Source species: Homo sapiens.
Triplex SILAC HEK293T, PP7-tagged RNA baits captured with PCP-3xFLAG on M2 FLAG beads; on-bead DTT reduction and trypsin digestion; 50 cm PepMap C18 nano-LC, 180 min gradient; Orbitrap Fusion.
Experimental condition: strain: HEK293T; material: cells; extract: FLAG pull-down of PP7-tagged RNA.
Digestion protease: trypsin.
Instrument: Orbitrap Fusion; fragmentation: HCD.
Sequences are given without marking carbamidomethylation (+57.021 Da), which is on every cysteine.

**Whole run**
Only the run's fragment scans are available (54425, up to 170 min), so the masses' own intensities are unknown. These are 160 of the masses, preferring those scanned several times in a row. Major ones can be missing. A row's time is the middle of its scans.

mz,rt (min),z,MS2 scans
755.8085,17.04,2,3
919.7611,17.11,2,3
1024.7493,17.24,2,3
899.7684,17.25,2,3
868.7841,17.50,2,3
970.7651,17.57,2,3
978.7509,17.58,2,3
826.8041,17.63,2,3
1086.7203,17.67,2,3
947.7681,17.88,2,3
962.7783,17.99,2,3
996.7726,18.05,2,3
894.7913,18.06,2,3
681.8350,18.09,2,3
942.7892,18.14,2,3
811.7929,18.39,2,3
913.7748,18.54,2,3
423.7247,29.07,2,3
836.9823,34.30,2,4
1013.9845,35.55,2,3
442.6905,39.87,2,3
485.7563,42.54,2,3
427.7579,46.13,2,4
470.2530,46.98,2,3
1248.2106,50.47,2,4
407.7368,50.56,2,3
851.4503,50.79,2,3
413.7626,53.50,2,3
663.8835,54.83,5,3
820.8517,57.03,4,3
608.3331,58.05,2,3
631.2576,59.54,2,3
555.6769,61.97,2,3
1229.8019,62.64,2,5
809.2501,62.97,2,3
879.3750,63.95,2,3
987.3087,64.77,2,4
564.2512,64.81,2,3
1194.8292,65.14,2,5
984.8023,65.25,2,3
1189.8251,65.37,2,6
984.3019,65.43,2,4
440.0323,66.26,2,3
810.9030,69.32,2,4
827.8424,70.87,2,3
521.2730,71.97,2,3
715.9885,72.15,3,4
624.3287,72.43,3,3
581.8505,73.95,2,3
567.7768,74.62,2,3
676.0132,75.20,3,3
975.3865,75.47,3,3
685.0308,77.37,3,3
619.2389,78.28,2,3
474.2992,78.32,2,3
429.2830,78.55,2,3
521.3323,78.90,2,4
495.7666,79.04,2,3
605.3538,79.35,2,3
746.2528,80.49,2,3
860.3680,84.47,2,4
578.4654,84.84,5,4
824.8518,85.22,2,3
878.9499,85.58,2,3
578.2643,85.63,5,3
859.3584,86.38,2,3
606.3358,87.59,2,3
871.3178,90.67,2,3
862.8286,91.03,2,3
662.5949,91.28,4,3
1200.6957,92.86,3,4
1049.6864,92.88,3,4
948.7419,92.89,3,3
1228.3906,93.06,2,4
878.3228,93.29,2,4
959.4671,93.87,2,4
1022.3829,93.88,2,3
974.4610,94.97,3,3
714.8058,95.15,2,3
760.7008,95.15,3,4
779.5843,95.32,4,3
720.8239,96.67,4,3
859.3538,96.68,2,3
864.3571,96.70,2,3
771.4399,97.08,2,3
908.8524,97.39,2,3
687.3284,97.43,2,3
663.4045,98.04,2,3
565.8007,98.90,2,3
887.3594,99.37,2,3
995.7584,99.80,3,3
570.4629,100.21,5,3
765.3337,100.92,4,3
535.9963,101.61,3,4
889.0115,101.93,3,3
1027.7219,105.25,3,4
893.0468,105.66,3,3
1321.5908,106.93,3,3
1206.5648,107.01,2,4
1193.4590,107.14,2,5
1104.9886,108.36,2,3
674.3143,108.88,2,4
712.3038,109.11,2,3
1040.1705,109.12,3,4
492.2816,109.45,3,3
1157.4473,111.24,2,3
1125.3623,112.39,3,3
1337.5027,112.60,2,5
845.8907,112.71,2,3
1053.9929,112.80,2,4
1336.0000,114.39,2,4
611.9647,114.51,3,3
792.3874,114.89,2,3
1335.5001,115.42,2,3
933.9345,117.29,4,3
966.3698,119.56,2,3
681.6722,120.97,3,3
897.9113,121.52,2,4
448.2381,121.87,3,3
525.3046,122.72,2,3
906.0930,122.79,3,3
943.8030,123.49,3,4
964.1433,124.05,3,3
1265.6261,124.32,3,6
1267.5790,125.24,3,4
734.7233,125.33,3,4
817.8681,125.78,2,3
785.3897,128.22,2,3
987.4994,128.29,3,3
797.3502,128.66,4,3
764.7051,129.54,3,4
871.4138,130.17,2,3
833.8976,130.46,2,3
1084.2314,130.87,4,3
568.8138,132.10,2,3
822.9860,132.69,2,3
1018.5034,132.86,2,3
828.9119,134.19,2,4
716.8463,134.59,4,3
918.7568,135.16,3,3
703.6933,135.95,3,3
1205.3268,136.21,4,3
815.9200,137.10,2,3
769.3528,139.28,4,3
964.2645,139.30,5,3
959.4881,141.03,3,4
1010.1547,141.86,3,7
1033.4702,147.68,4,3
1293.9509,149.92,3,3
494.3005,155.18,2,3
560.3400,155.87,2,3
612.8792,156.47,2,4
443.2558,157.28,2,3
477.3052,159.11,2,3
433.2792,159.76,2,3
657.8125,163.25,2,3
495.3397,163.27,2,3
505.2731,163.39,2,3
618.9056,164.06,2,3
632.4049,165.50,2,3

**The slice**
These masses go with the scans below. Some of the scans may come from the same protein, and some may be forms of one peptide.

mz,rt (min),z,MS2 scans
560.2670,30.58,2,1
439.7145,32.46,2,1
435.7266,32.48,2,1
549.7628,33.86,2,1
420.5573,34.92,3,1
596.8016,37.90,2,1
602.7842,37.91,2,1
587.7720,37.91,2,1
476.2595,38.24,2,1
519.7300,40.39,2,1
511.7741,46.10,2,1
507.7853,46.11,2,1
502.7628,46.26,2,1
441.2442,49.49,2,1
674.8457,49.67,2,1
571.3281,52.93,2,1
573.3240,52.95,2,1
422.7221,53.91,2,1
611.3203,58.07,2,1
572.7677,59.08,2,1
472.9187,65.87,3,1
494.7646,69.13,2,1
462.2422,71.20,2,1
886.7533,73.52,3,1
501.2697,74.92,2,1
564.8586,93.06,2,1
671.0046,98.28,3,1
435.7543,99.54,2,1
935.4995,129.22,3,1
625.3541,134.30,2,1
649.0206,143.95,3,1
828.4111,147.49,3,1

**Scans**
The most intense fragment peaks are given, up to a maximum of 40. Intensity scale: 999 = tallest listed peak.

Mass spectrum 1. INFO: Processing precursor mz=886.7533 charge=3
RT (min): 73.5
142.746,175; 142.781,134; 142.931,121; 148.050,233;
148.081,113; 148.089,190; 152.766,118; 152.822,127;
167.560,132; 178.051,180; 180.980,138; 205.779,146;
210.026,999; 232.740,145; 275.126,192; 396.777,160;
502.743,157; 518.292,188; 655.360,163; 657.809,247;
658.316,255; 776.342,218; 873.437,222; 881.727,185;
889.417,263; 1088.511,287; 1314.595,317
Assigned peaks: 275.126 [b2]; 518.292 [y4]; 655.360 [y5]; 657.809 [y11^2]; 658.316 [y11^2 iso1]; 776.342 [b7]; 873.437 [y7]; 889.417 [b8]; 1088.511 [y9]; 1314.595 [y11]
Best hit: HHNQSTAINLNNPESQSMHLETR, fairly high

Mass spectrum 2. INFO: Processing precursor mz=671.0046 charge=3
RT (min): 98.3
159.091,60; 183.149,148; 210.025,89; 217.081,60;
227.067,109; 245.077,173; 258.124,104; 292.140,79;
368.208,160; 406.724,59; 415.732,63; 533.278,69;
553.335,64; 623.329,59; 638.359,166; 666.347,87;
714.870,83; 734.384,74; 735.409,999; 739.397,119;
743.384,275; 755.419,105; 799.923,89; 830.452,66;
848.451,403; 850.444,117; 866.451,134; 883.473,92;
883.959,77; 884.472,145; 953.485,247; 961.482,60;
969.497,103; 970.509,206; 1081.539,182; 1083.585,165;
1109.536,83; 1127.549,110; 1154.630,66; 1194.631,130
Assigned peaks: 217.081 [a2]; 227.067 [b2-H2O]; 245.077 [b2]; 292.140 [GPH internal]; 368.208 [y6^2]; 638.359 [y5]; 666.347 [y11^2]; 714.870 [y12^2]; 734.384 [y13-H2O^2]; 735.409 [y6]; 743.384 [y13^2]; 799.923 [y14^2]; 848.451 [y15^2]; 866.451 [y7]; 883.959 [y16^2]; 953.485 [y8]; 1081.539 [y9]; 1127.549 [b11-H2O]; 1194.631 [y10]
Best hit: EDAPIGPHLQSMPSEQIR(+6.02), high

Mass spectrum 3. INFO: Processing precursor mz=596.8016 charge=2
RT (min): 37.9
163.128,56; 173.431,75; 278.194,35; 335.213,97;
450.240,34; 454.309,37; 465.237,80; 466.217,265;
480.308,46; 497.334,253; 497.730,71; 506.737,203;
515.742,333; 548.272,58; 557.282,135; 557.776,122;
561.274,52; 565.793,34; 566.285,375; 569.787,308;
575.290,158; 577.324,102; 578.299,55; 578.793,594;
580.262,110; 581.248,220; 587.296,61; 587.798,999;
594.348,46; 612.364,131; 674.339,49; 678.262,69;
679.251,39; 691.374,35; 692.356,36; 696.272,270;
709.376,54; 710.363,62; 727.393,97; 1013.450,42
Assigned peaks: 163.128 [y1-H2O]; 278.194 [y2]; 335.213 [y3]; 466.217 [b4]; 480.308 [y4-NH3]; 497.334 [y4]; 497.730 [b9-H2O^2]; 506.737 [b9^2]; 515.742 [y9^2]; 581.248 [b5]; 587.798 [p-H2O^2]; 594.348 [y5-H2O]; 612.364 [y5]; 678.262 [b6-H2O]; 679.251 [b6-NH3]; 696.272 [b6]; 709.376 [y6-H2O]; 710.363 [y6-NH3]; 727.393 [y6]; 1013.450 [y9-NH3]
Best hit: R(+6.02)GMDDDR(+6.02)GPR(+6.02), high

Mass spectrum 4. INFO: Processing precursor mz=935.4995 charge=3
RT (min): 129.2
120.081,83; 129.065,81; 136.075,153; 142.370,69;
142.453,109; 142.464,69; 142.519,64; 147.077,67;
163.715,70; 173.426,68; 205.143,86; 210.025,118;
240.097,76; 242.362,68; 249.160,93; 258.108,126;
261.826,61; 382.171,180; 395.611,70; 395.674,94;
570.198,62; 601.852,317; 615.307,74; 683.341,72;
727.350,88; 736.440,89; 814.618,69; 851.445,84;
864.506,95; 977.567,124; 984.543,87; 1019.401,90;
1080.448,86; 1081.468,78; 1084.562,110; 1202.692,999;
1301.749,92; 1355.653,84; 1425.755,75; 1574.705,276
Assigned peaks: 136.075 [imm(Y)]; 240.097 [b2-H2O]; 258.108 [b2]; 601.852 [y10^2]; 727.350 [b6-H2O]; 736.440 [y6]; 864.506 [y7]; 977.567 [y8]; 1084.562 [b9]; 1202.692 [y10]; 1301.749 [y11]
Best hit: EQPEK(+4.03)EPELQQYVPQLQNNTILR(+6.02), fairly high

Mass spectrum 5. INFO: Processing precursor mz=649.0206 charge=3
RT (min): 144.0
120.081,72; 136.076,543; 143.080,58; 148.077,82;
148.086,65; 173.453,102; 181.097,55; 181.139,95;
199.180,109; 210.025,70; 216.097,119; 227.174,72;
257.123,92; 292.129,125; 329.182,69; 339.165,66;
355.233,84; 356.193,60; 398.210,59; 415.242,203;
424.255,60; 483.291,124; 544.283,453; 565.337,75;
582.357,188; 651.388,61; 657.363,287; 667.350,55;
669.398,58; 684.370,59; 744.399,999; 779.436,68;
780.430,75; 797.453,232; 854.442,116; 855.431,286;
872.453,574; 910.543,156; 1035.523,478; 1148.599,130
Assigned peaks: 120.081 [imm(F)]; 136.076 [imm(Y)]; 181.139 [y1]; 199.180 [a2]; 216.097 [SQ internal]; 227.174 [b2]; 257.123 [QQ internal]; 292.129 [YQ internal]; 329.182 [y5^2]; 355.233 [b3]; 356.193 [QQV internal]; 398.210 [y3-NH3]; 415.242 [y3]; 483.291 [b4]; 544.283 [y4]; 565.337 [b5-NH3]; 582.357 [b5]; 651.388 [b6-H2O]; 657.363 [y5]; 669.398 [b6]; 744.399 [y6]; 779.436 [b7-H2O]; 780.430 [b7-NH3]; 797.453 [b7]; 854.442 [y7-H2O]; 855.431 [y7-NH3]; 872.453 [y7]; 910.543 [b8]; 1035.523 [y8]; 1148.599 [y9]
Best hit: LLQQVSQIYQSIEFSR(+6.02), high

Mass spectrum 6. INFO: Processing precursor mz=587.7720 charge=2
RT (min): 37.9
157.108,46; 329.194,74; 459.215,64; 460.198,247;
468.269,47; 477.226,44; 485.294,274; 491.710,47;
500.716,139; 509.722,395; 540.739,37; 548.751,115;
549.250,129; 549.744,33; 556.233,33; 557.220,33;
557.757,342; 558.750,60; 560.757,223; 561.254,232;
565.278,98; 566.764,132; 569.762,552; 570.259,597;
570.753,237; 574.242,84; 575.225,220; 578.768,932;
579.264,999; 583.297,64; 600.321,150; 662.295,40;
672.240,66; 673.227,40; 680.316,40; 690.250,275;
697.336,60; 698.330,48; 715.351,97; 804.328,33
Assigned peaks: 157.108 [y1-H2O]; 329.194 [y3]; 460.198 [b4]; 468.269 [y4-NH3]; 485.294 [y4]; 491.710 [b9-H2O^2]; 500.716 [b9^2]; 509.722 [y9^2]; 575.225 [b5]; 578.768 [p-H2O^2]; 579.264 [p-NH3^2]; 583.297 [y5-NH3]; 600.321 [y5]; 672.240 [b6-H2O]; 673.227 [b6-NH3]; 690.250 [b6]; 697.336 [y6-H2O]; 715.351 [y6]
Best hit: RGMDDDRGPR, high

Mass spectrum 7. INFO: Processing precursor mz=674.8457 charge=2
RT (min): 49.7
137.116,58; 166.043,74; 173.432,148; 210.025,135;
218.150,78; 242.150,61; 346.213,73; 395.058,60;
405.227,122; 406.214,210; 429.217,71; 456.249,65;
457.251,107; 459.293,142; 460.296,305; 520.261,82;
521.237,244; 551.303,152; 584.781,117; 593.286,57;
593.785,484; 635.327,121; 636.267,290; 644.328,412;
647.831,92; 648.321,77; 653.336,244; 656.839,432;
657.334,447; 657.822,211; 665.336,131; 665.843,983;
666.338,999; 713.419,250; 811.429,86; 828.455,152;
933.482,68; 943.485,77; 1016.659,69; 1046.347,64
Assigned peaks: 406.214 [b4]; 521.237 [b5]; 551.303 [y4]; 584.781 [b10^2]; 593.785 [y10^2]; 636.267 [b6]; 665.843 [p-H2O^2]; 666.338 [p-NH3^2]; 713.419 [y5]; 811.429 [y6-NH3]; 828.455 [y6]; 943.485 [y7]
Best hit: R(+6.02)GADDDR(+6.02)PSWR(+6.02), high

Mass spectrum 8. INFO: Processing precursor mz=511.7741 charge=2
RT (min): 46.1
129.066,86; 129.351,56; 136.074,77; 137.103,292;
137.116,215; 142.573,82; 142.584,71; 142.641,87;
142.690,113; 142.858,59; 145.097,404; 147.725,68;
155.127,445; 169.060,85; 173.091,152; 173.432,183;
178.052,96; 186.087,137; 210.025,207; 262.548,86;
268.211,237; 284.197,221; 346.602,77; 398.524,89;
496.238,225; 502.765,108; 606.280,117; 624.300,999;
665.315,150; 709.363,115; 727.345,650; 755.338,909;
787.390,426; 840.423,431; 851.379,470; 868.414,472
Assigned peaks: 137.116 [y1-H2O]; 155.127 [y1]; 268.211 [y2]; 496.238 [b4]; 502.765 [p-H2O^2]; 624.300 [b5]; 727.345 [a6]; 755.338 [b6]; 840.423 [a7]; 868.414 [b7]
Best hit: R(+10.01)AEEQMLK(+8.01), high

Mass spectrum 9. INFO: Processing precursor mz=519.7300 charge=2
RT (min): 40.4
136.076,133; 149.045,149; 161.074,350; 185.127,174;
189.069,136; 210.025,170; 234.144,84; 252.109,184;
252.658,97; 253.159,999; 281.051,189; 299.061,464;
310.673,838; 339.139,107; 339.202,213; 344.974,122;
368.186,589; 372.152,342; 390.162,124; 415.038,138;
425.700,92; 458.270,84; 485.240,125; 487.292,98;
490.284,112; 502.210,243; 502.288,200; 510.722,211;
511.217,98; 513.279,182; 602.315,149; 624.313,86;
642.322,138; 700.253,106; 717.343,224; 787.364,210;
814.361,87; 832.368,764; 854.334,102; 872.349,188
Assigned peaks: 161.074 [a2]; 185.127 [y1]; 189.069 [b2]; 253.159 [y4^2]; 310.673 [y5^2]; 339.202 [y3]; 368.186 [y6^2]; 425.700 [y7^2]; 510.722 [p-H2O^2]; 511.217 [p-NH3^2]; 700.253 [b6]; 854.334 [b8]
Best hit: GMDDDR(+10.01)GPR(+10.01), high

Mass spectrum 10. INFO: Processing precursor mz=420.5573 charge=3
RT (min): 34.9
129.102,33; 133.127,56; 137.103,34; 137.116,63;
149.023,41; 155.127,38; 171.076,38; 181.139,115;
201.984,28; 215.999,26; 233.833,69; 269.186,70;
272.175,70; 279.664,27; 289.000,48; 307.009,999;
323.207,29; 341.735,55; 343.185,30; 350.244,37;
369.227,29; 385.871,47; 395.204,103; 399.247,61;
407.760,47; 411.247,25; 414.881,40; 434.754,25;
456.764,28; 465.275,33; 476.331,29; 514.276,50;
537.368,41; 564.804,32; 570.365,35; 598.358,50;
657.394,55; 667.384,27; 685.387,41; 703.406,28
Assigned peaks: 181.139 [y1]; 269.186 [y4^2]; 341.735 [y5-NH3^2]; 350.244 [y5^2]; 399.247 [y6-NH3^2]; 407.760 [y6^2]; 414.881 [p-NH3^3]; 456.764 [y7-NH3^2]; 465.275 [y7^2]; 514.276 [y8-NH3^2]; 537.368 [y4]; 564.804 [y9-NH3^2]
Best hit: NTDDDR(+6.02)PPR(+6.02)R(+6.02), high

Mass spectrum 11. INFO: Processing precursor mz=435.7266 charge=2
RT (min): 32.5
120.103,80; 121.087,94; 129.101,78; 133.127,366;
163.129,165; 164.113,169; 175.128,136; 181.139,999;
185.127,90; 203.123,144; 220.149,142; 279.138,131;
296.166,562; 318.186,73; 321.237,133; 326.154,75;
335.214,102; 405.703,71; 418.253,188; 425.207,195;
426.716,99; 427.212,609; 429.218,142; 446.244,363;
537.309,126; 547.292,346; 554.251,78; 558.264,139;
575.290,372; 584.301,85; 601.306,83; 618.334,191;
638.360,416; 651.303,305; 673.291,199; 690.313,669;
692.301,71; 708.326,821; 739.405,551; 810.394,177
Assigned peaks: 163.129 [y1-H2O]; 164.113 [y1-NH3]; 181.139 [y1]; 203.123 [b2-NH3]; 220.149 [b2]; 279.138 [y2-NH3]; 296.166 [y2]; 326.154 [y5^2]; 418.253 [a4]; 425.207 [y3]; 426.716 [p-H2O^2]; 427.212 [p-NH3^2]; 429.218 [b4-NH3]; 446.244 [b4]; 547.292 [a5]; 554.251 [y4]; 558.264 [b5-NH3]; 575.290 [b5]; 651.303 [y5]; 673.291 [b6-NH3]; 690.313 [b6]; 708.326 [y6]
Best hit: R(+6.02)GPEEDR(+6.02), high

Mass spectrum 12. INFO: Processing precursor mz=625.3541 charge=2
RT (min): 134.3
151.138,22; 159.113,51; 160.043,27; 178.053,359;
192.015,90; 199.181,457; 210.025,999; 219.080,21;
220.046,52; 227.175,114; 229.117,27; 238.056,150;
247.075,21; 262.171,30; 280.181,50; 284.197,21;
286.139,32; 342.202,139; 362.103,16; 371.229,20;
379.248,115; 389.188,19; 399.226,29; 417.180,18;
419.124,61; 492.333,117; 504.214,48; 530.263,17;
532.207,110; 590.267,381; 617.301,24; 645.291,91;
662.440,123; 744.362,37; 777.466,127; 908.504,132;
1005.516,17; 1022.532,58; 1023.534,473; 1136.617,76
Assigned peaks: 151.138 [y1]; 199.181 [a2]; 219.080 [DM-CO internal]; 227.175 [b2]; 229.117 [LD internal]; 247.075 [DM internal]; 262.171 [y2-H2O]; 280.181 [y2]; 284.197 [GII internal]; 286.139 [DGI internal]; 342.202 [b3]; 362.103 [DMD internal]; 379.248 [y3]; 399.226 [DGII internal]; 417.180 [MDGI internal]; 419.124 [DMDG internal]; 492.333 [y4]; 617.301 [a6]; 645.291 [b6]; 662.440 [y6]; 777.466 [y7]; 908.504 [y8]; 1005.516 [y9-H2O]; 1023.534 [y9]; 1136.617 [y10]
Best hit: LLDMDGIIVEK(+4.03), high

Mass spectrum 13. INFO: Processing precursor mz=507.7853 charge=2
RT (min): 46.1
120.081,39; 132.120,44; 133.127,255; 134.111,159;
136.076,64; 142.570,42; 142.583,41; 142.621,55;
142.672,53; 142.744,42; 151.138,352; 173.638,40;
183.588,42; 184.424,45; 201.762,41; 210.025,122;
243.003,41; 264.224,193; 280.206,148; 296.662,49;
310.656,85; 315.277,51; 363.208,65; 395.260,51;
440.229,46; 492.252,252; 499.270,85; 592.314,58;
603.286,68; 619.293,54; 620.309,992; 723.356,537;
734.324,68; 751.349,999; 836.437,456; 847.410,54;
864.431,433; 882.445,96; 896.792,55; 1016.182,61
Assigned peaks: 133.127 [y1-H2O]; 134.111 [y1-NH3]; 151.138 [y1]; 264.224 [y2]; 310.656 [b5^2]; 363.208 [b3]; 395.260 [y3]; 492.252 [b4]; 499.270 [p-NH3^2]; 592.314 [a5]; 603.286 [b5-NH3]; 620.309 [b5]; 723.356 [a6]; 734.324 [b6-NH3]; 751.349 [b6]; 836.437 [a7]; 847.410 [b7-NH3]; 864.431 [b7]
Best hit: R(+6.02)AEEQMLK(+4.03), high

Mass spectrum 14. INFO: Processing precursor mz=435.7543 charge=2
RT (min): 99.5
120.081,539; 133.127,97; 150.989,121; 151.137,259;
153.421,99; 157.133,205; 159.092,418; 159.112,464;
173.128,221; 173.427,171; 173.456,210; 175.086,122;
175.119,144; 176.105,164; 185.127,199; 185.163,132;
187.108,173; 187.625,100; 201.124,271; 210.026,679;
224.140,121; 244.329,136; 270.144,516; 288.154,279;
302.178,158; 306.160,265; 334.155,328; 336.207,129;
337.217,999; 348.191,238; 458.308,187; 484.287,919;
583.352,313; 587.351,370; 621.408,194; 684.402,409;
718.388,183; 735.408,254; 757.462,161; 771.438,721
Assigned peaks: 120.081 [imm(F)]; 133.127 [y1-H2O]; 151.137 [y1]; 159.092 [imm(W)]; 159.112 [a2]; 173.128 [TV-CO internal]; 187.108 [b2]; 201.124 [TV internal]; 270.144 [b3-H2O]; 288.154 [b3]; 306.160 [FW-CO internal]; 334.155 [FW internal]; 337.217 [y2]; 348.191 [TVF internal]; 484.287 [y3]; 583.352 [y4]; 684.402 [y5]; 771.438 [y6]
Best hit: VSTVFWK(+4.03), high

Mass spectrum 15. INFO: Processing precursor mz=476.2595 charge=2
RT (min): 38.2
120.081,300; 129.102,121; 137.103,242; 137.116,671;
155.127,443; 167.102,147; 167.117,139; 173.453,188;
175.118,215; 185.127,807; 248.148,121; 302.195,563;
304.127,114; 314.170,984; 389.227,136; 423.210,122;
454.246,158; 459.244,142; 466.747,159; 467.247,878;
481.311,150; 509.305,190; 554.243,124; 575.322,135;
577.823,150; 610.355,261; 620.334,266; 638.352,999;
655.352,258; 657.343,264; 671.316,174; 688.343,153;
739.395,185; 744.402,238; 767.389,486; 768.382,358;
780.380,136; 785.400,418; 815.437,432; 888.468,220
Assigned peaks: 167.117 [y1-H2O]; 185.127 [y1]; 314.170 [y2]; 467.247 [p-H2O^2]; 481.311 [a4]; 509.305 [b4]; 610.355 [a5]; 620.334 [b5-H2O]; 638.352 [b5]; 657.343 [y5]; 739.395 [a6]; 767.389 [b6]; 768.382 [y6-NH3]; 785.400 [y6]
Best hit: R(+10.01)QTIEER(+10.01), high

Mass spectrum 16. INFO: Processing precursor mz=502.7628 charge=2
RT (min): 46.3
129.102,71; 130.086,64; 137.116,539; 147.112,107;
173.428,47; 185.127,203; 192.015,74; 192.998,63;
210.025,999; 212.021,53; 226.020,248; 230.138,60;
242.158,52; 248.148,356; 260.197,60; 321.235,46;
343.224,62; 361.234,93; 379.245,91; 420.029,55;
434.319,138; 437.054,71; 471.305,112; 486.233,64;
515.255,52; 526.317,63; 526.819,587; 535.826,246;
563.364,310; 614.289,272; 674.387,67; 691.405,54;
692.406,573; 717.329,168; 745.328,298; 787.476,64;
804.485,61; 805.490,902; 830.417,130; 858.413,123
Assigned peaks: 129.102 [y1-H2O]; 130.086 [y1-NH3]; 147.112 [y1]; 260.197 [y2]; 486.233 [b4]; 614.289 [b5]; 745.328 [b6]; 830.417 [a7]; 858.413 [b7]
Best hit: RAEEQMLK, fairly high

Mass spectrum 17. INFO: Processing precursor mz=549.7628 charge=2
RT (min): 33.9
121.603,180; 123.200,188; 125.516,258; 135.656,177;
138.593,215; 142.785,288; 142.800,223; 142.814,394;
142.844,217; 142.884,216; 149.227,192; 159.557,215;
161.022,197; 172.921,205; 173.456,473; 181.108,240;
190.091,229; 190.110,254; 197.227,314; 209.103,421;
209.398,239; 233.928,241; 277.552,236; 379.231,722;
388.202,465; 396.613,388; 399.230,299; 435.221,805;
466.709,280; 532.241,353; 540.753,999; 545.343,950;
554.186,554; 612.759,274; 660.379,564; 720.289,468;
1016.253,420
Assigned peaks: 181.108 [a2]; 209.103 [b2]; 379.231 [y3]; 388.202 [y6^2]; 540.753 [p-H2O^2]; 545.343 [y4]; 554.186 [b5]; 660.379 [y5]; 720.289 [b6]
Best hit: HADDDR(+10.01)PPR(+10.01), high

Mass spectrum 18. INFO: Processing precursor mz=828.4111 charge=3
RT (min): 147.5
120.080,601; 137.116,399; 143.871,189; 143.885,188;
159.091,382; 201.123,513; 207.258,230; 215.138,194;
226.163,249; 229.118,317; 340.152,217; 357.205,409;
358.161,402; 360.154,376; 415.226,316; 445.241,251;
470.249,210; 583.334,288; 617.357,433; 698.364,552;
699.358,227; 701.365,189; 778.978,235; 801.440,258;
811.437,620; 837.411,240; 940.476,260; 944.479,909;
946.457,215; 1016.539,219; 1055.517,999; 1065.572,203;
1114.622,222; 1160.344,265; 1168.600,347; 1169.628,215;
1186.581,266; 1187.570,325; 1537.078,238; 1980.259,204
Assigned peaks: 120.080 [imm(F)]; 137.116 [y1-H2O]; 201.123 [DI-CO internal]; 226.163 [y2]; 229.118 [DI internal]; 340.152 [DIE-H2O internal]; 357.205 [y3]; 358.161 [DIE internal]; 360.154 [PDF internal]; 415.226 [y7^2]; 470.249 [b4]; 583.334 [b5]; 617.357 [y5]; 698.364 [b6]; 811.437 [b7]; 940.476 [b8]; 944.479 [y8]; 1055.517 [b9]; 1168.600 [b10]; 1186.581 [y10]
Best hit: AFK(+8.01)DIDIEDLEELDPDFIMAK(+8.01), high

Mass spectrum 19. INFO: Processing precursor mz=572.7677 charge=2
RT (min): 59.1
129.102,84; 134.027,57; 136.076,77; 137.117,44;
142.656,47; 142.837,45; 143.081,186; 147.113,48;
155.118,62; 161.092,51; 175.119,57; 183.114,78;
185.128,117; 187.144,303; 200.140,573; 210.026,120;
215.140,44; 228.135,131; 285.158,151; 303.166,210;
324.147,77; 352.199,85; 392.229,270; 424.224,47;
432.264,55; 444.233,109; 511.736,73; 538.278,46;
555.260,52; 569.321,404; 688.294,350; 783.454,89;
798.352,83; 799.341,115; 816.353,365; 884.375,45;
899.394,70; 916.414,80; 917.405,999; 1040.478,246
Assigned peaks: 185.128 [y1]; 187.144 [LT-CO internal]; 200.140 [a2]; 215.140 [LT internal]; 228.135 [b2]; 444.233 [y3]; 555.260 [y4-H2O]; 688.294 [y5]; 798.352 [y6-H2O]; 799.341 [y6-NH3]; 816.353 [y6]; 899.394 [y7-H2O]; 917.405 [y7]
Best hit: NLTQDEMQR(+10.01), high

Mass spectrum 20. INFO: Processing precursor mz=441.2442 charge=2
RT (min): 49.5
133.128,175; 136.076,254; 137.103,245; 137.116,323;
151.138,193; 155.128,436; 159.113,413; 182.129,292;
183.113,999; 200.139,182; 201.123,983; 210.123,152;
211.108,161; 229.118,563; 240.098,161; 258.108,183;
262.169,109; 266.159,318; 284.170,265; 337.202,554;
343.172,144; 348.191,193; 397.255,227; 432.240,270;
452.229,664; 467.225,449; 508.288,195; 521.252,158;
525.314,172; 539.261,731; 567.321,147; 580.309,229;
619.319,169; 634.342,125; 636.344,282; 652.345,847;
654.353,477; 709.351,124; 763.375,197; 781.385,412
Assigned peaks: 137.116 [y1-H2O]; 155.128 [y1]; 200.139 [a2]; 210.123 [b2-H2O]; 211.108 [b2-NH3]; 266.159 [y2-H2O]; 284.170 [y2]; 397.255 [y3]; 432.240 [p-H2O^2]; 467.225 [b4-H2O]; 508.288 [y4-NH3]; 525.314 [y4]; 580.309 [b5-H2O]; 636.344 [y5-H2O]; 654.353 [y5]; 709.351 [b6-H2O]
Best hit: QVEQLEK(+8.01), high

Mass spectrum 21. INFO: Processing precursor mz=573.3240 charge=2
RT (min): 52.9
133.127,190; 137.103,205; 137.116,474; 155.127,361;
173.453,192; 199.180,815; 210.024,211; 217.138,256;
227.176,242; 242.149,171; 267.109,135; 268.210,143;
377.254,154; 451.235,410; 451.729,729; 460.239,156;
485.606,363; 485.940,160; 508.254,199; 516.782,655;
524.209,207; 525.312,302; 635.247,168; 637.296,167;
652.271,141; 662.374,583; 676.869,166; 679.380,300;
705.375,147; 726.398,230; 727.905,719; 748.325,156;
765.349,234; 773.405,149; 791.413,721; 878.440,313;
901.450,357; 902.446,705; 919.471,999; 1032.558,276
Assigned peaks: 137.116 [y1-H2O]; 155.127 [y1]; 199.180 [a2]; 227.176 [b2]; 242.149 [LQ internal]; 267.109 [EH internal]; 268.210 [y2]; 451.235 [y7-H2O^2]; 451.729 [y7-NH3^2]; 460.239 [y7^2]; 508.254 [LQEH internal]; 516.782 [y8^2]; 524.209 [QEHE internal]; 525.312 [y4]; 662.374 [y5]; 773.405 [y6-H2O]; 791.413 [y6]; 878.440 [b7]; 901.450 [y7-H2O]; 902.446 [y7-NH3]; 919.471 [y7]; 1032.558 [y8]
Best hit: ILQEHEQIK(+8.01), high

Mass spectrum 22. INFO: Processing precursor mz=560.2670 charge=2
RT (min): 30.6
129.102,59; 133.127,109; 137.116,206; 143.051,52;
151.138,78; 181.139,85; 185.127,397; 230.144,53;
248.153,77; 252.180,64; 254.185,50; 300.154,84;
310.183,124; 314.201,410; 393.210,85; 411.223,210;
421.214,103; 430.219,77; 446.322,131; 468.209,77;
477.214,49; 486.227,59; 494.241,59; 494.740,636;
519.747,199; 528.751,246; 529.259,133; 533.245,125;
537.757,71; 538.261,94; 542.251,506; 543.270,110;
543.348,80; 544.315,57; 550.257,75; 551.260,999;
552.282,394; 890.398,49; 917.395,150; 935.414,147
Assigned peaks: 185.127 [y1]; 300.154 [y2]; 468.209 [b8^2]; 477.214 [y8^2]; 551.260 [p-H2O^2]; 917.395 [b8-H2O]; 935.414 [b8]
Best hit: R(+10.01)GEGR(+10.01)DEDR(+10.01), low

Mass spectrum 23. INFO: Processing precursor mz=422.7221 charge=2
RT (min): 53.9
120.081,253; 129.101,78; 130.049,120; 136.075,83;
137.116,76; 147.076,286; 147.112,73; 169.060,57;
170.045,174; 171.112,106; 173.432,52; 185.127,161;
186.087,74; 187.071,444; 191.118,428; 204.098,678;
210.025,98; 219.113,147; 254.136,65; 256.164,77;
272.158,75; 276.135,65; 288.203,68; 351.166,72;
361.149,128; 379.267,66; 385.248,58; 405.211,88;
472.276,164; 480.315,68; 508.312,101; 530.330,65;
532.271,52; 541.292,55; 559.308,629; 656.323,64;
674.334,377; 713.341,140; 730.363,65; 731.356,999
Assigned peaks: 171.112 [b2]; 185.127 [y1]; 272.158 [y2]; 385.248 [y3]; 472.276 [y4]; 541.292 [y5-H2O]; 559.308 [y5]; 656.323 [y6-H2O]; 674.334 [y6]; 713.341 [y7-H2O]; 731.356 [y7]
Best hit: LGDSSLSR(+10.01), high

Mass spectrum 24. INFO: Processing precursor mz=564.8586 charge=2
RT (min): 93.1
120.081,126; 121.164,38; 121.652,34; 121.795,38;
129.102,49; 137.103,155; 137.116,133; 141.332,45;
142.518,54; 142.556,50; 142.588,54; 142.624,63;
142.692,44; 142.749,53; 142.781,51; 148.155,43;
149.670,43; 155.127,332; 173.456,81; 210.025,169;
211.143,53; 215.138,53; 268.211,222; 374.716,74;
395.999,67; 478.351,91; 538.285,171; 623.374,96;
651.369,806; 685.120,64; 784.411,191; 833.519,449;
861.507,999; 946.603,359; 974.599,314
Assigned peaks: 137.116 [y1-H2O]; 155.127 [y1]; 211.143 [IP internal]; 268.211 [y2]; 374.716 [b6^2]; 478.351 [y4]; 538.285 [b4]; 623.374 [a5]; 651.369 [b5]; 861.507 [b7]; 974.599 [b8]
Best hit: R(+10.01)LEEIPLIK(+8.01), high

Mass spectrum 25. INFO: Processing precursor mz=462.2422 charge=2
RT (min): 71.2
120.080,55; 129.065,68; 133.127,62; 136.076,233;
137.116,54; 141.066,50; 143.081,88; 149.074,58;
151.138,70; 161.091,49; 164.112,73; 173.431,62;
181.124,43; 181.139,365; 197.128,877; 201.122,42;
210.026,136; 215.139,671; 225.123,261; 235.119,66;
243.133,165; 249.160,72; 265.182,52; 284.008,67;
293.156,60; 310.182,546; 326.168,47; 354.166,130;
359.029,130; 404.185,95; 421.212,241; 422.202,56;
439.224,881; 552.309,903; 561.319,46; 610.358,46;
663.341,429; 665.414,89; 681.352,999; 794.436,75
Assigned peaks: 164.112 [y1-NH3]; 181.139 [y1]; 215.139 [a2]; 225.123 [b2-H2O]; 243.133 [b2]; 293.156 [y2-NH3]; 310.182 [y2]; 354.166 [b3-H2O]; 421.212 [y3-H2O]; 422.202 [y3-NH3]; 439.224 [y3]; 552.309 [y4]; 663.341 [y5-H2O]; 681.352 [y5]; 794.436 [y6]
Best hit: ELEIEER(+6.02), high

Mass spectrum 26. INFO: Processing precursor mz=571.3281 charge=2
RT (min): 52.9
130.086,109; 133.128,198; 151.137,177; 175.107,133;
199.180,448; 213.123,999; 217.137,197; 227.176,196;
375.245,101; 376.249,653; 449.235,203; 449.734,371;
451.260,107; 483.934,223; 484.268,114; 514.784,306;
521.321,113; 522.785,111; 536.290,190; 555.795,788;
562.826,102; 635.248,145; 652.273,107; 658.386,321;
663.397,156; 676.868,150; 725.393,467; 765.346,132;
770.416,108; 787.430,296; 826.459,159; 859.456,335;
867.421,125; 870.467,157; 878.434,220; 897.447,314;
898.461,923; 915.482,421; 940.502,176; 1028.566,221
Relative to scan 21, this peptide measures about 3.99 Da lighter. The peaks in common include that scan's b2 and b7. Moved by the same mass: scan 21's y1 to 151.137, y4 to 521.321, y5 to 658.386, y6 to 787.430, y7 to 915.482.
Assigned peaks: 133.128 [y1-H2O]; 151.137 [y1]; 199.180 [a2]; 227.176 [b2]; 449.235 [y7-H2O^2]; 449.734 [y7-NH3^2]; 484.268 [b4]; 514.784 [y8^2]; 521.321 [y4]; 658.386 [y5]; 787.430 [y6]; 878.434 [b7]; 898.461 [y7-NH3]; 915.482 [y7]; 1028.566 [y8]
Best hit: ILQEHEQIK(+4.03), high

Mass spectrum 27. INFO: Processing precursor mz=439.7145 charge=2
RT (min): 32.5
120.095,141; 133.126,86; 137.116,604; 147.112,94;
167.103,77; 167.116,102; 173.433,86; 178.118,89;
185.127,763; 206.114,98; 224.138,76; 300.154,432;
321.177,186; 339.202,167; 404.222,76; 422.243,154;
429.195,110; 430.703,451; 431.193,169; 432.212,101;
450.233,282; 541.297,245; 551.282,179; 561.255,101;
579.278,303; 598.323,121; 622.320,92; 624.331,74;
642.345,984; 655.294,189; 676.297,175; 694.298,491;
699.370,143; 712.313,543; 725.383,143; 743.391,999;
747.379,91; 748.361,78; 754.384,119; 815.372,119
Assigned peaks: 167.116 [y1-H2O]; 185.127 [y1]; 224.138 [b2]; 300.154 [y2]; 429.195 [y3]; 430.703 [p-H2O^2]; 450.233 [b4]; 551.282 [a5]; 579.278 [b5]; 655.294 [y5]; 676.297 [b6-H2O]; 694.298 [b6]; 712.313 [y6]
Best hit: R(+10.01)GPEEDR(+10.01), high

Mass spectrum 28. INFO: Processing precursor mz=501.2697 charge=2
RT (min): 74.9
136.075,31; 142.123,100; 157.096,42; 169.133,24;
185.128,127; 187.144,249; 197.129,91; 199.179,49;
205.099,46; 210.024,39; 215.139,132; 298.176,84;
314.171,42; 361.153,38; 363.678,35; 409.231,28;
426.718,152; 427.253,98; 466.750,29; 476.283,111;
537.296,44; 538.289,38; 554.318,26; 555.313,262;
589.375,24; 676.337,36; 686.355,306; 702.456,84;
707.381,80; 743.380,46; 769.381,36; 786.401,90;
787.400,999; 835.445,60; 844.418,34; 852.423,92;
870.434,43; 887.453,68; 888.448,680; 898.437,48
Assigned peaks: 185.128 [y1]; 187.144 [a2]; 197.129 [b2-H2O]; 215.139 [b2]; 298.176 [b3-H2O]; 314.171 [y2]; 361.153 [TMQ internal]; 427.253 [y3]; 538.289 [y4-NH3]; 555.313 [y4]; 686.355 [y5]; 787.400 [y6]; 870.434 [y7-H2O]; 888.448 [y7]
Best hit: ITTMQLER(+10.01), high

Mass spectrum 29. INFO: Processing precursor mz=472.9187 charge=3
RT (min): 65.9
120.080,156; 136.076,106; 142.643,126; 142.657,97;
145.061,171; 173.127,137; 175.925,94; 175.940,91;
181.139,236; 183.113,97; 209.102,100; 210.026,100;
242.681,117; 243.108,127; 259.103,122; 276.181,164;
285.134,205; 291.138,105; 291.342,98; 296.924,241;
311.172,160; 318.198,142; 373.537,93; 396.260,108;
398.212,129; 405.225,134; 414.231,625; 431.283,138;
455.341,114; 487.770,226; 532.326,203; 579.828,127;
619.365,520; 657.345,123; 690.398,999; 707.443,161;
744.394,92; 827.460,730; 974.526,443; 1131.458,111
Assigned peaks: 120.080 [imm(F)]; 145.061 [b2]; 181.139 [y1]; 209.102 [HA internal]; 243.108 [GNA internal]; 259.103 [b3]; 285.134 [FH internal]; 318.198 [y2]; 405.225 [y7-H2O^2]; 414.231 [y7^2]; 431.283 [y3]; 487.770 [y8^2]; 532.326 [y4]; 579.828 [y10^2]; 619.365 [y5]; 690.398 [y6]; 827.460 [y7]; 974.526 [y8]
Best hit: SGNALFHASTLHR(+6.02), high

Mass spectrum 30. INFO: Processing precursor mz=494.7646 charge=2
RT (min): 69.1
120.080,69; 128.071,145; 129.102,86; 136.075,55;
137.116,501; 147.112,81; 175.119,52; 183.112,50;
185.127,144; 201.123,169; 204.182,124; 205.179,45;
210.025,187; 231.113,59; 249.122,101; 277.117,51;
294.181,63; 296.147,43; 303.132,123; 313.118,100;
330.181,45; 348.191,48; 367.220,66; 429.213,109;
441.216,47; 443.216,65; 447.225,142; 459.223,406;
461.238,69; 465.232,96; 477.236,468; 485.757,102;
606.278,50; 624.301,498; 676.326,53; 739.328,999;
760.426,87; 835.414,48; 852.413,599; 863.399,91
Assigned peaks: 120.080 [imm(F)]; 136.075 [imm(Y)]; 185.127 [y1]; 249.122 [FE-CO internal]; 277.117 [FE internal]; 461.238 [y3]; 485.757 [p-H2O^2]; 624.301 [y4]; 739.328 [y5]; 852.413 [y6]
Best hit: K(+8.01)IDYFER(+10.01), high

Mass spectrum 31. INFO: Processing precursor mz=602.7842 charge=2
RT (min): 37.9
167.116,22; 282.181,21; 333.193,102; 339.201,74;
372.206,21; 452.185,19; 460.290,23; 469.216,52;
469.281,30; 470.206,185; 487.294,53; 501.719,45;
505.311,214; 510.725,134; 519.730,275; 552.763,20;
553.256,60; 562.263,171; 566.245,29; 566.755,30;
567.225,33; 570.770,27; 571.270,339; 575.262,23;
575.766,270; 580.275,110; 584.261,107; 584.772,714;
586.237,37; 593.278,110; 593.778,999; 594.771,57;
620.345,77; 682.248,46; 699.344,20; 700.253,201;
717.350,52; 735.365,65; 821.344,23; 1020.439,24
Assigned peaks: 167.116 [y1-H2O]; 282.181 [y2]; 339.201 [y3]; 470.206 [b4]; 501.719 [b9-H2O^2]; 505.311 [y4]; 510.725 [b9^2]; 519.730 [y9^2]; 567.225 [b5-H2O]; 593.778 [p-H2O^2]; 620.345 [y5]; 682.248 [b6-H2O]; 700.253 [b6]; 717.350 [y6-H2O]; 735.365 [y6]; 1020.439 [b9]
Best hit: R(+10.01)GMDDDR(+10.01)GPR(+10.01), high

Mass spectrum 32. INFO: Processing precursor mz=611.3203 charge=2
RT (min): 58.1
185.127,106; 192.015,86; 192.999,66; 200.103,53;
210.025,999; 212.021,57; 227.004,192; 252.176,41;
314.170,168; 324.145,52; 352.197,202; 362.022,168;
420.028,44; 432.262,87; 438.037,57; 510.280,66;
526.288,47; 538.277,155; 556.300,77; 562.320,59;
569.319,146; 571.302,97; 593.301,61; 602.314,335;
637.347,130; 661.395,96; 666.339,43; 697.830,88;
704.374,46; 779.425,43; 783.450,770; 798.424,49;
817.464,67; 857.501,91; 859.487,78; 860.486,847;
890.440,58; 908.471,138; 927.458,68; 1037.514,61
Assigned peaks: 185.127 [y1]; 314.170 [y2]; 556.300 [y4]; 602.314 [p-H2O^2]; 666.339 [b5]; 779.425 [b6]; 798.424 [y6]; 908.471 [b7]; 927.458 [y7]; 1037.514 [b8]
Best hit: QR(+10.01)ELEIEER(+10.01), high

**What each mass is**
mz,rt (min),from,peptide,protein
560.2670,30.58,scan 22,R(+10.01)GEGR(+10.01)DEDR(+10.01) (only a guess),"EIF3A, if the peptide is right"
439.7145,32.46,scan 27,R(+10.01)GPEEDR(+10.01),EIF3A
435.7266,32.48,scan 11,R(+6.02)GPEEDR(+6.02),EIF3A
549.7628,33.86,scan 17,HADDDR(+10.01)PPR(+10.01),EIF3A
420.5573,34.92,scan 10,NTDDDR(+6.02)PPR(+6.02)R(+6.02),EIF3A
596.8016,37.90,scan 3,R(+6.02)GMDDDR(+6.02)GPR(+6.02),EIF3A
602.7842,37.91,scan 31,R(+10.01)GMDDDR(+10.01)GPR(+10.01),EIF3A
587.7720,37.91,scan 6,RGMDDDRGPR,EIF3A
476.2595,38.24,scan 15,R(+10.01)QTIEER(+10.01),EIF3A
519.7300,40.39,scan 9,GMDDDR(+10.01)GPR(+10.01),EIF3A
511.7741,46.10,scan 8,R(+10.01)AEEQMLK(+8.01),EIF3A
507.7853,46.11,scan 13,R(+6.02)AEEQMLK(+4.03),EIF3A
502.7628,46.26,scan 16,RAEEQMLK,EIF3A
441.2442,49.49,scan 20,QVEQLEK(+8.01),EIF3A
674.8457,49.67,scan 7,R(+6.02)GADDDR(+6.02)PSWR(+6.02),EIF3A
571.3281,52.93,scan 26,ILQEHEQIK(+4.03),EIF3A
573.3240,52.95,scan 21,ILQEHEQIK(+8.01),EIF3A
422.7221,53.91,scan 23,LGDSSLSR(+10.01),EIF3A
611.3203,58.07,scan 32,QR(+10.01)ELEIEER(+10.01),EIF3A
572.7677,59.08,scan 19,NLTQDEMQR(+10.01),EIF3A
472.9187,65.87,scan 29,SGNALFHASTLHR(+6.02),EIF3A
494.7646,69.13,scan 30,K(+8.01)IDYFER(+10.01),EIF3A
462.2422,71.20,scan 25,ELEIEER(+6.02),EIF3A
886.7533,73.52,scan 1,HHNQSTAINLNNPESQSMHLETR,EIF3A
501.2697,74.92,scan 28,ITTMQLER(+10.01),EIF3A
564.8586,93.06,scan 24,R(+10.01)LEEIPLIK(+8.01),EIF3A
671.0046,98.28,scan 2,EDAPIGPHLQSMPSEQIR(+6.02),EIF3A
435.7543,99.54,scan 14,VSTVFWK(+4.03),EIF3A
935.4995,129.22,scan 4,EQPEK(+4.03)EPELQQYVPQLQNNTILR(+6.02),EIF3A
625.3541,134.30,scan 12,LLDMDGIIVEK(+4.03),EIF3A
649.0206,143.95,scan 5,LLQQVSQIYQSIEFSR(+6.02),EIF3A
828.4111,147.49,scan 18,AFK(+8.01)DIDIEDLEELDPDFIMAK(+8.01),EIF3A

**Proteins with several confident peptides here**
- Scans 1, 2, 3, 4, 5, 6, 7, 8, 9, 10, 11, 12, 13, 14, 15, 16, 17, 18, 19, 20, 21, 23, 24, 25, 26, 27, 28, 29, 30, 31 and 32: 25 peptides of Eukaryotic translation initiation factor 3 subunit A (EIF3A, Q14152). These scans cover residues 211-233, 279-298, 309-317, 341-351, 416-454, 503-520, 572-578, 624-632, 652-679, 694-700, 703-711, 733-740, 817-824, 860-868, 878-885, 960-976, 980-1000 and 1011-1019 of its 1382 residues. Scan 22 may belong here too.